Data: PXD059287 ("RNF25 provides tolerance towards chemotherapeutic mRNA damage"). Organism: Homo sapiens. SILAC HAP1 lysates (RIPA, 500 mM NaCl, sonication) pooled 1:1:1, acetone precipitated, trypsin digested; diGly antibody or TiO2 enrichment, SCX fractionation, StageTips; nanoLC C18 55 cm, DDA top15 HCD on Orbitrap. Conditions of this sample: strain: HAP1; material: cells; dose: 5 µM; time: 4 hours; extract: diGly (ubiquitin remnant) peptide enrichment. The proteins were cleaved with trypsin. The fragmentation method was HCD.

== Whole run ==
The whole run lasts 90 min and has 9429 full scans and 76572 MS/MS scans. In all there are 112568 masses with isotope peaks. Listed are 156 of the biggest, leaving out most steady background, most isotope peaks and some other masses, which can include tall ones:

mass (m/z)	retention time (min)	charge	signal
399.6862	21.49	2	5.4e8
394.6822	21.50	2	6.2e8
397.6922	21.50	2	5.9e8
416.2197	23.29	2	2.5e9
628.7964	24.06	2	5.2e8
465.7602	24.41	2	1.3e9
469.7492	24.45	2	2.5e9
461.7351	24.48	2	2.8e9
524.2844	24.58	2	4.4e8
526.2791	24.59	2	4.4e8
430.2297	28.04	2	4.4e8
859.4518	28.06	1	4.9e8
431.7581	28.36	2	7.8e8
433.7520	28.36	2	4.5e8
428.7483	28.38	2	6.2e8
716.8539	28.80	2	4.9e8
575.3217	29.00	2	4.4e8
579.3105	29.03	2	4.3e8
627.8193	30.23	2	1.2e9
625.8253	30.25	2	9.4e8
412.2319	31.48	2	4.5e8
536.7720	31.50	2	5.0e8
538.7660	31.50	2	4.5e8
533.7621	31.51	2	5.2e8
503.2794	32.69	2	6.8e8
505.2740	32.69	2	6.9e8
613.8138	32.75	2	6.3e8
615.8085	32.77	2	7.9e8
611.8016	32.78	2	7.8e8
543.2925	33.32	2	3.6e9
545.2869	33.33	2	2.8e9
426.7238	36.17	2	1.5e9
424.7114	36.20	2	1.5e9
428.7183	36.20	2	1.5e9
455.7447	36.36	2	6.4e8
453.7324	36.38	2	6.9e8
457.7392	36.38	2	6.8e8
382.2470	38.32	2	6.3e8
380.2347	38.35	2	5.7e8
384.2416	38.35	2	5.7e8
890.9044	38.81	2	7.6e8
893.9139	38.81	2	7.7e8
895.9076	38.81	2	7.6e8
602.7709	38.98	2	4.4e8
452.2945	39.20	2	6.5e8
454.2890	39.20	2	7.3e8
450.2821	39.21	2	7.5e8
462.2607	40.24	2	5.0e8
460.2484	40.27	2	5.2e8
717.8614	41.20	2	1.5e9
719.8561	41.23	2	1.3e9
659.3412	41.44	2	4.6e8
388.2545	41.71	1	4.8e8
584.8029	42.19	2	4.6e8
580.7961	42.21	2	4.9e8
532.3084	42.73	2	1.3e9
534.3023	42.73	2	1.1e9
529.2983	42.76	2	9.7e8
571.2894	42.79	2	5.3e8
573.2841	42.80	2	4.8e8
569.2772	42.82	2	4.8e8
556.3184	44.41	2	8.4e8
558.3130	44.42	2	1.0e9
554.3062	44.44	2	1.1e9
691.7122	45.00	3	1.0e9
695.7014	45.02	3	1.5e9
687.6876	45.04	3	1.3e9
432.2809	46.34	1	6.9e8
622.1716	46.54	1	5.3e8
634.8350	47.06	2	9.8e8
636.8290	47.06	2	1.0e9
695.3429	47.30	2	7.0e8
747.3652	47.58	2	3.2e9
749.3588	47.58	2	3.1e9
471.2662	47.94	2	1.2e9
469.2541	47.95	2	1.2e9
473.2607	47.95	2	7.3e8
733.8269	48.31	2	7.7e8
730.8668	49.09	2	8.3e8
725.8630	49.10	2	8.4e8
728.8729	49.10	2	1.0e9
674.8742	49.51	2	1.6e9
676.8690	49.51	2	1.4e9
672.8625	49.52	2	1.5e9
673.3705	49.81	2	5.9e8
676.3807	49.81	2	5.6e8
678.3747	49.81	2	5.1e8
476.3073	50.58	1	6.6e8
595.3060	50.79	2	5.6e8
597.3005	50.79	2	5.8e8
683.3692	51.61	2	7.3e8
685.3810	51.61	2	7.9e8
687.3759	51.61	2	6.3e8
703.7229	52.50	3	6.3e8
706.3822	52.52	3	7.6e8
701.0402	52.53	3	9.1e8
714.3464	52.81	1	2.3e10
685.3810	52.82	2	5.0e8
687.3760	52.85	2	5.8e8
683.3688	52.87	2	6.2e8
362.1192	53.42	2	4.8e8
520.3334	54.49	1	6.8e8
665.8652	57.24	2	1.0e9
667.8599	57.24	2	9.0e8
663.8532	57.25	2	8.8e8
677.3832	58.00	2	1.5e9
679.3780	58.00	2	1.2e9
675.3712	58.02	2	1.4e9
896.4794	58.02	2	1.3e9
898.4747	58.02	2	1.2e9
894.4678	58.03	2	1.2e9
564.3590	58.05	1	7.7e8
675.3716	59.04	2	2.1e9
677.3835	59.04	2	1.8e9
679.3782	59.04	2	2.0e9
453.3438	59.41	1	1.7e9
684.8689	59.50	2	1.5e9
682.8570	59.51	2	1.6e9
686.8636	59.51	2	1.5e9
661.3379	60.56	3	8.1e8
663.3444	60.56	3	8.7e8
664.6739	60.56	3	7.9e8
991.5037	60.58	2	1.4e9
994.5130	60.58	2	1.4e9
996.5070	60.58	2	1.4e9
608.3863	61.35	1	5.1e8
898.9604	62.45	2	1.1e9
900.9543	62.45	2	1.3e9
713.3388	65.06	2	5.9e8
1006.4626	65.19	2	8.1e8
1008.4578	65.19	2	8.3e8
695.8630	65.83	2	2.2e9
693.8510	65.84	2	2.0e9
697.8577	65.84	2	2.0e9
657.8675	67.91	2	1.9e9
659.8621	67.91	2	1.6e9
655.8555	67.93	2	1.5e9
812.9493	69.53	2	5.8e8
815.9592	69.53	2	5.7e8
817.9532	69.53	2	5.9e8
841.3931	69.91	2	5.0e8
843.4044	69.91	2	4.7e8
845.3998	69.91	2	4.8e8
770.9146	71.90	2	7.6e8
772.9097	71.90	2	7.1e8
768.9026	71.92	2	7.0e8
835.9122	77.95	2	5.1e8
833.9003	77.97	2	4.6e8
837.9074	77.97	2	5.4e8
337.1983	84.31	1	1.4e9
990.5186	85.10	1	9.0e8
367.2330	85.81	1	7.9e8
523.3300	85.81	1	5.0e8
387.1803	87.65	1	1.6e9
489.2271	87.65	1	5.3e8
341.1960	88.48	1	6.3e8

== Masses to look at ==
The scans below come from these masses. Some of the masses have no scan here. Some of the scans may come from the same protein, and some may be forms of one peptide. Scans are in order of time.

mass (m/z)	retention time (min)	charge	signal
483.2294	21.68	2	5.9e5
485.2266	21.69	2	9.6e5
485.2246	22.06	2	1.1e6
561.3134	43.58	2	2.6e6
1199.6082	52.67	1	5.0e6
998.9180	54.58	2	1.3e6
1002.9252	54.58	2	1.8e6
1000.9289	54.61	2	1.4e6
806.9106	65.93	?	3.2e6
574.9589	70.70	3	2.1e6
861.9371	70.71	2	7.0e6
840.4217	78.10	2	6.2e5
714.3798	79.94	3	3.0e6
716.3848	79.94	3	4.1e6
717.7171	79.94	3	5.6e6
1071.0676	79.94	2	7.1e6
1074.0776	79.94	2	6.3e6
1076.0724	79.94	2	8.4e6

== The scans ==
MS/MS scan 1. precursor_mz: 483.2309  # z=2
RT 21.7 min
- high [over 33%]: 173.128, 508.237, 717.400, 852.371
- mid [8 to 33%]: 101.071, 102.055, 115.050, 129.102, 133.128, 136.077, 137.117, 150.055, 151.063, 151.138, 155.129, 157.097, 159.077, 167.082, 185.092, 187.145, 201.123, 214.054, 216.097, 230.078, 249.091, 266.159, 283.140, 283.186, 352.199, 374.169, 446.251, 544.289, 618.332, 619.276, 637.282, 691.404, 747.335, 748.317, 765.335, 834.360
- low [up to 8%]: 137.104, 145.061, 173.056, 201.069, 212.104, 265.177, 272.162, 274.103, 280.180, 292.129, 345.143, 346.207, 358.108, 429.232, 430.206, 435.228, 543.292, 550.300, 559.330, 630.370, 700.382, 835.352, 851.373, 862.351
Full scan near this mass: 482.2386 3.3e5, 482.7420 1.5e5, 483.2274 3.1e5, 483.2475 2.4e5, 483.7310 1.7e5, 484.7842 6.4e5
Assignment: LSQEC[+125.0477]EK[+4.0251], probable
Protein: Heat shock 70 kDa protein 4 (HSPA4, P34932)
Annotation: y6 (852.37); a2 (173.13); y3 (508.24); y5-NH3 (748.32); y5 (765.34); y4 (637.28); imm. Q (101.07); b2 (201.12); y1 (151.14); y1-H2O (133.13); y5-H2O (747.34); y4-H2O (619.28); y6-H2O (834.36); y5-H2O²⁺ (374.17); imm. E (102.06); y6-NH3 (835.35); y2 (280.18); internal SQE (345.14)

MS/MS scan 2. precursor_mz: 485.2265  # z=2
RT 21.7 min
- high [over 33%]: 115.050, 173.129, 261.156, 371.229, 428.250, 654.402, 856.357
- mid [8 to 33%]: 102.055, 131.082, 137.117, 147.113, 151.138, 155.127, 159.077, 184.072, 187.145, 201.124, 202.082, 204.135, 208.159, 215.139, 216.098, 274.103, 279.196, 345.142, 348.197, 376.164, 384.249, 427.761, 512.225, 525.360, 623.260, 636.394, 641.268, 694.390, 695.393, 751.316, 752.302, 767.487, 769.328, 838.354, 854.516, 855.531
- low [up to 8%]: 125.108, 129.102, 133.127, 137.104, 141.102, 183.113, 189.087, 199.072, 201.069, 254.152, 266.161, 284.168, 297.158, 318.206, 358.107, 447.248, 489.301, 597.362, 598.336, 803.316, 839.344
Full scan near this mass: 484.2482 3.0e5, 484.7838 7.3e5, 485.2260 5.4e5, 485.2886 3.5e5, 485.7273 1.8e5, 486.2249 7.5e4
Against scan 1, the neutral mass is about 3.99 Da heavier. Recurring here: that scan's b2. Moved by the same mass: that scan's y1 to 155.13, y2 to 284.17, y3 to 512.23, y4 to 641.27, y5 to 769.33.
Assignment: LSQEC[+125.0477]EK[+8.0142], probable
Protein: Heat shock 70 kDa protein 4 (HSPA4, P34932)
Annotation: y6 (856.36); a2 (173.13); y5-NH3 (752.30); y4 (641.27); y3 (512.23); b2 (201.12); y5 (769.33); y1-H2O (137.12); y5-H2O (751.32); y4-H2O (623.26); y1 (155.13); y6-H2O (838.35); internal SQE (345.14); imm. E (102.06); y5-H2O²⁺ (376.16); y2-H2O (266.16); y2 (284.17); b2-H2O (183.11)

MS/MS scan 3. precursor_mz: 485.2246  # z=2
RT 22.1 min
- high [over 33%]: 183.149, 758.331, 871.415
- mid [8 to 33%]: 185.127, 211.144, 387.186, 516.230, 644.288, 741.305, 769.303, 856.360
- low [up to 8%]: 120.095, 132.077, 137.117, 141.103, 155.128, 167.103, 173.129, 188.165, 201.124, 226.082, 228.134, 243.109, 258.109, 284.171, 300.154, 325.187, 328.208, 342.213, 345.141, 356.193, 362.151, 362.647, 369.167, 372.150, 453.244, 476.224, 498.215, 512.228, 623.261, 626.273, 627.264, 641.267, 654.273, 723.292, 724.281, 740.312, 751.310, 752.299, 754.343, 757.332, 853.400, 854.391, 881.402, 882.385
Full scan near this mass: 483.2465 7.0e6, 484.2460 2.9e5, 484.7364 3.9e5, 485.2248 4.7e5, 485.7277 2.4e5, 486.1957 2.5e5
Same precursor as scan 2 and at about the same time. Shared peaks include that scan's b2, y1, y2, y3, y4 and y6.
Assignment: LSQEC[+125.0477]EK[+8.0142], probable
Protein: Heat shock 70 kDa protein 4 (HSPA4, P34932)
Annotation: y6 (856.36); precursor-H2O²⁺ (476.22); y5-NH3 (752.30); a2 (173.13); y3 (512.23); y4 (641.27); y5-H2O (751.31); b2 (201.12); y1-H2O (137.12); y1 (155.13); y4-H2O (623.26); y2 (284.17)

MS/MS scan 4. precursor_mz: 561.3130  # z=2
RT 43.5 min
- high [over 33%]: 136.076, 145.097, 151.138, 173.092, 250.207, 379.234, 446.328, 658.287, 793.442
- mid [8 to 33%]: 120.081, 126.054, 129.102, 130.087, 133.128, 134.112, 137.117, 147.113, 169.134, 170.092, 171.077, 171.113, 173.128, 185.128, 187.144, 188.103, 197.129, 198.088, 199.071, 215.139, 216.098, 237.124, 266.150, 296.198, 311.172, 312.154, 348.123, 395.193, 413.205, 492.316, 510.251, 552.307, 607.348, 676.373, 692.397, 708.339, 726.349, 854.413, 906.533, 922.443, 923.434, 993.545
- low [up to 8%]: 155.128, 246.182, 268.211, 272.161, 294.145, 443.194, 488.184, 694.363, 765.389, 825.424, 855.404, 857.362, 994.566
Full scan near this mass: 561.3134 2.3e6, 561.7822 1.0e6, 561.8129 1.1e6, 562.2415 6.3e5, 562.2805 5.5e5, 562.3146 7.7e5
Assignment: QSLTMDPVVK(+4.03), secure
Protein: Heat shock 70 kDa protein 4 (HSPA4, P34932)
Annotation: y4 (446.33); b6-H2O (658.29); y7 (793.44); y2 (250.21); y1 (151.14); precursor-H2O²⁺ (552.31); y6 (692.40); b2-H2O (198.09); internal LT-CO (187.14); y8 (906.53); b4-NH3 (413.21); internal PV (197.13); b3-NH3 (312.15); b2 (216.10); a2 (188.10); b8-H2O (854.41); y1-H2O (133.13); y1-NH3 (134.11); internal PVV (296.20); internal LT (215.14); b3-H2O (311.17); internal PV-CO (169.13); b2-NH3 (199.07); internal TMD (348.12); internal MDPV (443.19)

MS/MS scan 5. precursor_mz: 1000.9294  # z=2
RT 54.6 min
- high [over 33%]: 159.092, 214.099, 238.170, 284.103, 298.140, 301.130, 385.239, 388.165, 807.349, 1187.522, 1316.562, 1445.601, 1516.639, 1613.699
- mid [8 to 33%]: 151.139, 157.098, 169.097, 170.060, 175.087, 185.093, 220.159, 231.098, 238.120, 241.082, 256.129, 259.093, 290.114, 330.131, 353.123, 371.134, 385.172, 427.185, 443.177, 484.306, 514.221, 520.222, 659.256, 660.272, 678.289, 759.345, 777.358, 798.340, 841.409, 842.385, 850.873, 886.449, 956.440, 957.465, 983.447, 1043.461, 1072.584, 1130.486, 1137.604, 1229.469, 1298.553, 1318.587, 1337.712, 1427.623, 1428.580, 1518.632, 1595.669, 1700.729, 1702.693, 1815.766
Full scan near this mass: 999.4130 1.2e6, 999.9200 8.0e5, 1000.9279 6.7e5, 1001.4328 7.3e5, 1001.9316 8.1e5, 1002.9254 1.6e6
Assignment: WNSPAEEGSSDC[+125.0477]EVFSK[+4.0251], probable
Protein: Heat shock 70 kDa protein 4 (HSPA4, P34932)
Annotation: y10 (1187.52); imm. W (159.09); b2 (301.13); y14 (1613.70); b2-NH3 (284.10); y11 (1316.56); y3 (385.24); y14²⁺ (807.35); y2 (238.17); y13 (1516.64); b3 (388.17); y12 (1445.60); internal PAE (298.14); b3-NH3 (371.13); y6 (841.41); y8 (1043.46); internal PA (169.10); internal SPA-H2O (238.12); internal PAEE (427.19); y9 (1130.49); internal SPAE (385.17); y15 (1700.73); internal SP-CO (157.10); y1 (151.14); y4 (484.31); internal SP (185.09); y7 (956.44); internal EE-H2O (241.08); internal EE (259.09); internal SPA (256.13); y14-H2O²⁺ (798.34); internal EE-CO (231.10); y15²⁺ (850.87); y11-H2O (1298.55); y2-H2O (220.16); y14-H2O (1595.67); internal AEE (330.13); y12-NH3 (1428.58)

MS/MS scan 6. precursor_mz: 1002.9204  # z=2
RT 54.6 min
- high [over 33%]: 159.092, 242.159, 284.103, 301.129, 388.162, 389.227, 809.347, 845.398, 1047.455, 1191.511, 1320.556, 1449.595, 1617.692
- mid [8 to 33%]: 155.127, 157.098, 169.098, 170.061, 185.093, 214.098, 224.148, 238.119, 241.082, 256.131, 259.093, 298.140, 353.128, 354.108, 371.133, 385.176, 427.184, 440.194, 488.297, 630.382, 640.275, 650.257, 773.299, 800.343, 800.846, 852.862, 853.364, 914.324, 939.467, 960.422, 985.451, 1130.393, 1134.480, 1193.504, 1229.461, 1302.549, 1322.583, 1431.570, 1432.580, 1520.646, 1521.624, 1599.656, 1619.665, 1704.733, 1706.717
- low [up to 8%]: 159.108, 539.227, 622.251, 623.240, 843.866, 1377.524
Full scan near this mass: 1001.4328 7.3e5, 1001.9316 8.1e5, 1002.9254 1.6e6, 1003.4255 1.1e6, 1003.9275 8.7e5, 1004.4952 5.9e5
Relative to scan 5, the neutral mass is about 3.98 Da heavier. Recurring here: scan 5's b2 and b3. Moved by the same mass: that scan's y2 to 242.16, y3 to 389.23, y4 to 488.30, y6 to 845.40, y7 to 960.42.
Assignment: WNSPAEEGSSDC[+125.0477]EVFSK[+8.0142], probable
Protein: Heat shock 70 kDa protein 4 (HSPA4, P34932)
Annotation: imm. W (159.09); y10 (1191.51); y14 (1617.69); b2-NH3 (284.10); b2 (301.13); y11 (1320.56); y3 (389.23); y12 (1449.60); y2 (242.16); y14²⁺ (809.35); b3 (388.16); y6 (845.40); y8 (1047.46); internal PAE (298.14); y4 (488.30); y15 (1704.73); y13 (1520.65); internal SPA-H2O (238.12); internal PAEE (427.18); internal PA (169.10); y9 (1134.48); b3-NH3 (371.13); internal SPA (256.13); y1 (155.13); y7 (960.42); y15²⁺ M+1 (853.36); internal SP-CO (157.10); internal SP (185.09); y14-H2O²⁺ M+1 (800.85); y11-H2O (1302.55); y15²⁺ (852.86); y12-NH3 (1432.58); y14-H2O²⁺ (800.34); y12-H2O (1431.57); internal EE (259.09); y2-H2O (224.15); internal EE-H2O (241.08); y15-H2O²⁺ (843.87); b5-NH3 (539.23)

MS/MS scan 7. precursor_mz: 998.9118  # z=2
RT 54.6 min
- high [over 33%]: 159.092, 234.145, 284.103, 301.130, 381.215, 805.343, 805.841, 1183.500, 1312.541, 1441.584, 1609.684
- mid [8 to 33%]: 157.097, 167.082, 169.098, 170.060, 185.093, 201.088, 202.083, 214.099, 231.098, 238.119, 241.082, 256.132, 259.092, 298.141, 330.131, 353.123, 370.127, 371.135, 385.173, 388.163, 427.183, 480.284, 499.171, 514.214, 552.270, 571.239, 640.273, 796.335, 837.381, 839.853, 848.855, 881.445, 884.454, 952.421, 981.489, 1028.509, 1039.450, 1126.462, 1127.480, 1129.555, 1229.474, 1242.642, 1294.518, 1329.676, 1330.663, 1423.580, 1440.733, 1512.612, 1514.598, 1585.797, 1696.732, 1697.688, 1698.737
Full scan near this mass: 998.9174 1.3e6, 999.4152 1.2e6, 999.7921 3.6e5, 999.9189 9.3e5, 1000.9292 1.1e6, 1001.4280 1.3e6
Relative to scan 5, the neutral mass is about 4.04 Da lighter. The peaks in common include that scan's b2 and b3. Shifted by that mass: that scan's y6 to 837.38, y7 to 952.42, y9 to 1126.46, y10 to 1183.50, y11 to 1312.54.
Assignment: WNSPAEEGSSDC[+125.0477]EVFSK, probable
Protein: Heat shock 70 kDa protein 4 (HSPA4, P34932)
Annotation: imm. W (159.09); y10 (1183.50); b2 (301.13); y3 (381.22); y14 (1609.68); b2-NH3 (284.10); y11 (1312.54); y14²⁺ M+1 (805.84); y2 (234.15); y12 (1441.58); y14²⁺ (805.34); internal PA (169.10); internal EE-H2O (241.08); internal EE (259.09); y13 (1512.61); y8 (1039.45); internal PAE (298.14); b3 (388.16); b3-NH3 (371.14); y6 (837.38); y15 (1696.73); y4 (480.28); y9 (1126.46); internal PAEE (427.18); internal SPA-H2O (238.12); y15²⁺ (848.86); internal EE-CO (231.10); internal SPA (256.13); y11-H2O (1294.52); internal SP (185.09); internal AEE (330.13); internal SP-CO (157.10); internal SPAE (385.17); y7 (952.42); y12-H2O (1423.58); y15-H2O²⁺ (839.85); internal AE (201.09); internal PAEEGS (571.24); internal SP-H2O (167.08); internal NS (202.08); b7-H2O (796.34)

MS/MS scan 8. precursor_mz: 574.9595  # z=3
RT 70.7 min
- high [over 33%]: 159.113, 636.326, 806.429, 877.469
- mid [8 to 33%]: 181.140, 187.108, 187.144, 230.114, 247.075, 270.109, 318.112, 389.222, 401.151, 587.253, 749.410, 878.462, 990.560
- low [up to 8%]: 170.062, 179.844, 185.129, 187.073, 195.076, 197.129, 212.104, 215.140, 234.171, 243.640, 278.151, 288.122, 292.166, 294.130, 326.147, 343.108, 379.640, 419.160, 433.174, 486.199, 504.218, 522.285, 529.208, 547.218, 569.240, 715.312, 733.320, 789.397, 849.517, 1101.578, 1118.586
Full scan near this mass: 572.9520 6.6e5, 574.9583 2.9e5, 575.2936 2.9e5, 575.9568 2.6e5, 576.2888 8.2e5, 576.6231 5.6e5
Assignment: SVMDATQIAGLNC[+125.0477]LR[+6.0201], probable
Protein: Heat shock 70 kDa protein 4 (HSPA4, P34932)
Annotation: a2 (159.11); y6 (806.43); y7 (877.47); y4 (636.33); b2 (187.11); y8 (990.56); internal MD (247.08); y1 (181.14); b6-H2O (587.25); internal TQ (230.11); y5 (749.41); internal MDA (318.11); internal DAT-H2O (270.11); y3 (522.29); internal TQ-H2O (212.10); b7-H2O (715.31); b7 (733.32); b5 (504.22); internal DA (187.07); b4 (433.17); y9-NH3 (1101.58); internal DAT (288.12); b5-H2O (486.20); internal NC[+125.0477] (343.11); internal IA (185.13); internal MDAT (419.16); y6-NH3 (789.40)

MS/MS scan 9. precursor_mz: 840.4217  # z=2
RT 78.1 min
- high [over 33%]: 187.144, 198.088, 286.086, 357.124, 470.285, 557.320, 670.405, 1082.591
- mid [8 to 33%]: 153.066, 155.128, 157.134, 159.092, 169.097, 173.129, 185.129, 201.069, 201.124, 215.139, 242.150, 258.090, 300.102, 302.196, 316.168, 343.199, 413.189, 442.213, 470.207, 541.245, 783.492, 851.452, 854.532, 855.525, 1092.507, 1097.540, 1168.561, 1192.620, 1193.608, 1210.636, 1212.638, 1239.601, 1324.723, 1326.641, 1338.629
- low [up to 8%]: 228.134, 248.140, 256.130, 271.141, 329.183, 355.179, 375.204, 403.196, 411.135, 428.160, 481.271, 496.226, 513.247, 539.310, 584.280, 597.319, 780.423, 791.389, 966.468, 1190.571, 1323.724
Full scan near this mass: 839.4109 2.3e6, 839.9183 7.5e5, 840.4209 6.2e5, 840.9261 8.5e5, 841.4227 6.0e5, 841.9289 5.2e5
Assignment: GC[+125.0477]ALQC[+125.0477]AILSPAFK[+8.0142], probable
Protein: Heat shock 70 kDa protein 4 (HSPA4, P34932) (or a close relative)
Annotation: y4 (470.29); b3 (357.12); b2 (286.09); y5 (557.32); y9 (1082.59); y6 (670.41); internal PA (169.10); y2 (302.20); y8 (854.53); y10 (1210.64); a2 (258.09); y10-NH3 (1193.61); y7 (783.49); internal AL-CO (157.13); internal LS (201.12); internal C[+125.0477]AL (413.19); y1 (155.13); internal LS-CO (173.13); internal AL (185.13); internal C[+125.0477]A (300.10); b4 (470.21); a4 (442.21); internal C[+125.0477]ALQ (541.25); y10-H2O (1192.62); internal LQ (242.15); y11 M+1 (1324.72); internal PAF (316.17); internal QC[+125.0477]A (428.16); y10-NH3²⁺ (597.32); y5-H2O (539.31); internal SPAF (403.20); internal SPA (256.13); y11 (1323.72)

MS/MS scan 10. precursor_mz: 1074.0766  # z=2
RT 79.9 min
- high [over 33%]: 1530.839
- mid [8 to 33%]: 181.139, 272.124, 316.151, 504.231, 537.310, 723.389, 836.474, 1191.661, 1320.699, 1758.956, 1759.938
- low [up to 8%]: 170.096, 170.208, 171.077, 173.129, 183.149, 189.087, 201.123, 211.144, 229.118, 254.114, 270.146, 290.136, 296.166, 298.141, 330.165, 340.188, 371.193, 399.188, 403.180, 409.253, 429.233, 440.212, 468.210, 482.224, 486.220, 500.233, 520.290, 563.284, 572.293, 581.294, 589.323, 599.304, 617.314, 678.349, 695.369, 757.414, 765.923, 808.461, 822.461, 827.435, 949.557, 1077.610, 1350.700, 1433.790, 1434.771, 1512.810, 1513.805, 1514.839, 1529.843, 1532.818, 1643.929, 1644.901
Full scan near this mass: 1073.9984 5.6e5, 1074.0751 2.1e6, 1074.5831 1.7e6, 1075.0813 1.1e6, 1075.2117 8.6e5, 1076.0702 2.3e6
Assignment: TSTVDLPIENQLLWQIDR(+6.02), secure
Protein: Heat shock 70 kDa protein 4 (HSPA4, P34932)
Annotation: y12 (1530.84); y5 (723.39); y14 (1758.96); y10 (1320.70); y9 (1191.66); b3-H2O (272.12); b5 (504.23); internal TVD (316.15); y4 (537.31); y1 (181.14); y6 (836.47); y13 (1643.93); y12²⁺ (765.92); b5-H2O (486.22); y7 (949.56); b6-H2O (599.30); y11 (1433.79); y12-NH3 (1513.81); b4-H2O (371.19); internal LP-CO (183.15); y3 (409.25); y2 (296.17); internal TV (201.12); internal PIE (340.19); y8 (1077.61); b2 (189.09); b2-H2O (171.08); internal PIENQL (695.37); internal TV-CO (173.13); internal STVD (403.18); b6 (617.31); internal TVD-H2O (298.14); b3 (290.14); internal TVDL (429.23); a6 (589.32); internal LP (211.14); y12-NH3²⁺ (757.41); y13²⁺ (822.46); internal DL (229.12)

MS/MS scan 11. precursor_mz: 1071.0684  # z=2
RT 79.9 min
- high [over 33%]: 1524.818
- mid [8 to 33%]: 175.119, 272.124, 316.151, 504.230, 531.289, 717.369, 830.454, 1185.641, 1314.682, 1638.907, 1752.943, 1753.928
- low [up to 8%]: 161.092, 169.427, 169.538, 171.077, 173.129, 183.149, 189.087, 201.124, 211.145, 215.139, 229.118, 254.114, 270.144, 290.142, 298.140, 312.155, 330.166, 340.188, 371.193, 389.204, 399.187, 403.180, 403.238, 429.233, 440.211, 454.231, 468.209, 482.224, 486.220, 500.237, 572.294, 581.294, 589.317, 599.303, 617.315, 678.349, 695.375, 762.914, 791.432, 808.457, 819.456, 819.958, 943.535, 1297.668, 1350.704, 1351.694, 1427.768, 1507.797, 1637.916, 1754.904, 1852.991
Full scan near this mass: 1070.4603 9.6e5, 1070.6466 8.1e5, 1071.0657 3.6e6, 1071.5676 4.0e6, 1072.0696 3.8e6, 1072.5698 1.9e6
Relative to scan 10, the neutral mass is about 6.02 Da lighter. The peaks in common include that scan's b2, b5 and b6. Moved by the same mass: scan 10's y1 to 175.12, y4 to 531.29, y5 to 717.37, y6 to 830.45, y7 to 943.54.
Assignment: TSTVDLPIENQLLWQIDR, secure
Protein: Heat shock 70 kDa protein 4 (HSPA4, P34932)
Annotation: y12 (1524.82); y5 (717.37); b3-H2O (272.12); y10 (1314.68); b5 (504.23); y4 (531.29); internal TVD (316.15); y9 (1185.64); y14 (1752.94); y6 (830.45); y1 (175.12); y13 M+1 (1638.91); y13 (1637.92); y7 (943.54); b5-H2O (486.22); y12²⁺ (762.91); internal LP-CO (183.15); y11 (1427.77); b4-H2O (371.19); b6-H2O (599.30); internal TV (201.12); y12-NH3 (1507.80); b2-H2O (171.08); internal PIE (340.19); internal TV-CO (173.13); b2 (189.09); internal LP (211.15); internal PIENQL (695.38); internal TVD-H2O (298.14); internal TVDL (429.23); b6 (617.32); internal STVD (403.18); y13²⁺ M+1 (819.96); a6 (589.32); internal PIEN (454.23); a2 (161.09); y13²⁺ (819.46); b4 (389.20); internal DL (229.12)

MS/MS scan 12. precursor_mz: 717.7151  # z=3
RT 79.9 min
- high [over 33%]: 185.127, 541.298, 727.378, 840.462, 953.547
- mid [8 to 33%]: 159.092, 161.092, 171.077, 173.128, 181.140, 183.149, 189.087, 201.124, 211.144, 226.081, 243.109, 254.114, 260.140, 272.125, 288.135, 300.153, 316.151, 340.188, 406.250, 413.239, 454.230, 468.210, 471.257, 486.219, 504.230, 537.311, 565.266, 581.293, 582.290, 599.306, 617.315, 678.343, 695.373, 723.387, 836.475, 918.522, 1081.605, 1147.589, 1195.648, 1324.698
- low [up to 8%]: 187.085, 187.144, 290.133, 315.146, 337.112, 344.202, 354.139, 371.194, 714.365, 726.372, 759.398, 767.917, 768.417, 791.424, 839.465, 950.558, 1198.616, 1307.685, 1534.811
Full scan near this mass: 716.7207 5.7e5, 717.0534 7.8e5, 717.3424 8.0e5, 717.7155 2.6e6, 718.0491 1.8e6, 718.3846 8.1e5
Compared with scan 11, the neutral mass is about 10.00 Da heavier. Recurring here: scan 11's b2, b5 and b6. Moved by the same mass: scan 11's y4 to 541.30, y5 to 727.38, y6 to 840.46, y7 to 953.55, y9 to 1195.65.
Assignment: TSTVDLPIENQLLWQIDR(+10.01), secure
Protein: Heat shock 70 kDa protein 4 (HSPA4, P34932)
Annotation: y5 (727.38); y6 (840.46); y7 (953.55); y1 (185.13); y4 (541.30); internal PIENQ (582.29); imm. W (159.09); internal LP-CO (183.15); b3-H2O (272.13); internal TVD (316.15); internal PIE (340.19); b6-H2O (599.31); b6 (617.32); a2 (161.09); b2 (189.09); internal LP (211.14); y10 (1324.70); internal PIEN (454.23); y9 (1195.65); y3 (413.24); internal NQ (243.11); y2 (300.15); internal TV (201.12); internal TV-CO (173.13); internal PIENQL (695.37); y8 (1081.61); b5 (504.23); b5-H2O (486.22); b2-H2O (171.08); b4-H2O (371.19); y12²⁺ M+1 (768.42); internal WQ (315.15); y12²⁺ (767.92); b7 (714.37); y12-NH3²⁺ (759.40); b3 (290.13)

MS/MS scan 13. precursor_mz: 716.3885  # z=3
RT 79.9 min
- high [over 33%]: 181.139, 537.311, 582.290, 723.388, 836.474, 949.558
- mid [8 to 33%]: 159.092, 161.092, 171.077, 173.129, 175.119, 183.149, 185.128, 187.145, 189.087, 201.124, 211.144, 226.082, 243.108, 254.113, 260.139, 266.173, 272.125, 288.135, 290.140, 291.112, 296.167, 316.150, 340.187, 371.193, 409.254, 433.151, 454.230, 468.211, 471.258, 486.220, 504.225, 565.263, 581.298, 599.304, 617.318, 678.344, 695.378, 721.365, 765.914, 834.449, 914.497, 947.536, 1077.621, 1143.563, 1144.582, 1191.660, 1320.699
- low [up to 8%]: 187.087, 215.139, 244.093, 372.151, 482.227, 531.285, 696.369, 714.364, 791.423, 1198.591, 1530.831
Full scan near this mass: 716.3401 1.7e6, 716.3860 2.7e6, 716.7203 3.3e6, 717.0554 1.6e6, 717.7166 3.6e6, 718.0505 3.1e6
Same neutral mass as scan 10, at another charge and at about the same time. Recurring here: that scan's y5, y6, y7, y8, y9, y10, y12 and y12²⁺.
Assignment: TSTVDLPIENQLLWQIDR(+6.02), secure
Protein: Heat shock 70 kDa protein 4 (HSPA4, P34932)
Annotation: y5 (723.39); y6 (836.47); y7 (949.56); y1 (181.14); y4 (537.31); internal PIENQ (582.29); internal LP-CO (183.15); b3-H2O (272.13); imm. W (159.09); b6-H2O (599.30); b2 (189.09); y3 (409.25); internal LP (211.14); internal TVD (316.15); internal PIE (340.19); y9 (1191.66); internal EN-H2O (226.08); y10 (1320.70); a2 (161.09); b5 (504.23); b6 (617.32); internal NQ (243.11); internal TV (201.12); internal PIEN (454.23); internal PIENQL (695.38); internal TV-CO (173.13); y8 (1077.62); b2-H2O (171.08); b5-H2O (486.22); y2 (296.17); b3 (290.14); b4-H2O (371.19); y12²⁺ (765.91); y12 (1530.83); b7-H2O (696.37); b7 (714.36); internal EN (244.09); b11 (1198.59); internal ENQ (372.15)

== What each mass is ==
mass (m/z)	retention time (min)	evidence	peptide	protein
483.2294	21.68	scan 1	LSQEC[+125.0477]EK[+4.0251]	HSPA4
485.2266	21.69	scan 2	LSQEC[+125.0477]EK[+8.0142]	HSPA4
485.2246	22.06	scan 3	LSQEC[+125.0477]EK[+8.0142]	HSPA4
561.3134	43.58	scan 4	QSLTMDPVVK(+4.03)	HSPA4
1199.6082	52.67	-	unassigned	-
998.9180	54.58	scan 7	WNSPAEEGSSDC[+125.0477]EVFSK	HSPA4
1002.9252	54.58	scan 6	WNSPAEEGSSDC[+125.0477]EVFSK[+8.0142]	HSPA4
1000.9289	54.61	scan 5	WNSPAEEGSSDC[+125.0477]EVFSK[+4.0251]	HSPA4
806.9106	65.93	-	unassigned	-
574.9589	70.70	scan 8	SVMDATQIAGLNC[+125.0477]LR[+6.0201]	HSPA4
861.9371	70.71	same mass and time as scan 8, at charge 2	SVMDATQIAGLNC[+125.0477]LR[+6.0201]	HSPA4
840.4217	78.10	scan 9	GC[+125.0477]ALQC[+125.0477]AILSPAFK[+8.0142]	HSPA4 (or a close relative)
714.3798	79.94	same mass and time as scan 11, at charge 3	TSTVDLPIENQLLWQIDR	HSPA4
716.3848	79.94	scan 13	TSTVDLPIENQLLWQIDR(+6.02)	HSPA4
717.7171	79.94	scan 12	TSTVDLPIENQLLWQIDR(+10.01)	HSPA4
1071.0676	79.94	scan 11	TSTVDLPIENQLLWQIDR	HSPA4
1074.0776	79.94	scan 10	TSTVDLPIENQLLWQIDR(+6.02)	HSPA4
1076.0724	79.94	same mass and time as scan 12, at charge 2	TSTVDLPIENQLLWQIDR(+10.01)	HSPA4

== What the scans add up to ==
- Scans 1, 2, 3, 4, 5, 6, 7, 8, 9, 10, 11, 12 and 13: 6 peptides of Heat shock 70 kDa protein 4 (HSPA4, P34932). These scans cover residues 155-169, 266-272, 375-388, 406-422, 574-591 and 755-764 of its 840 residues. 1 of the peptides could also come from a close relative.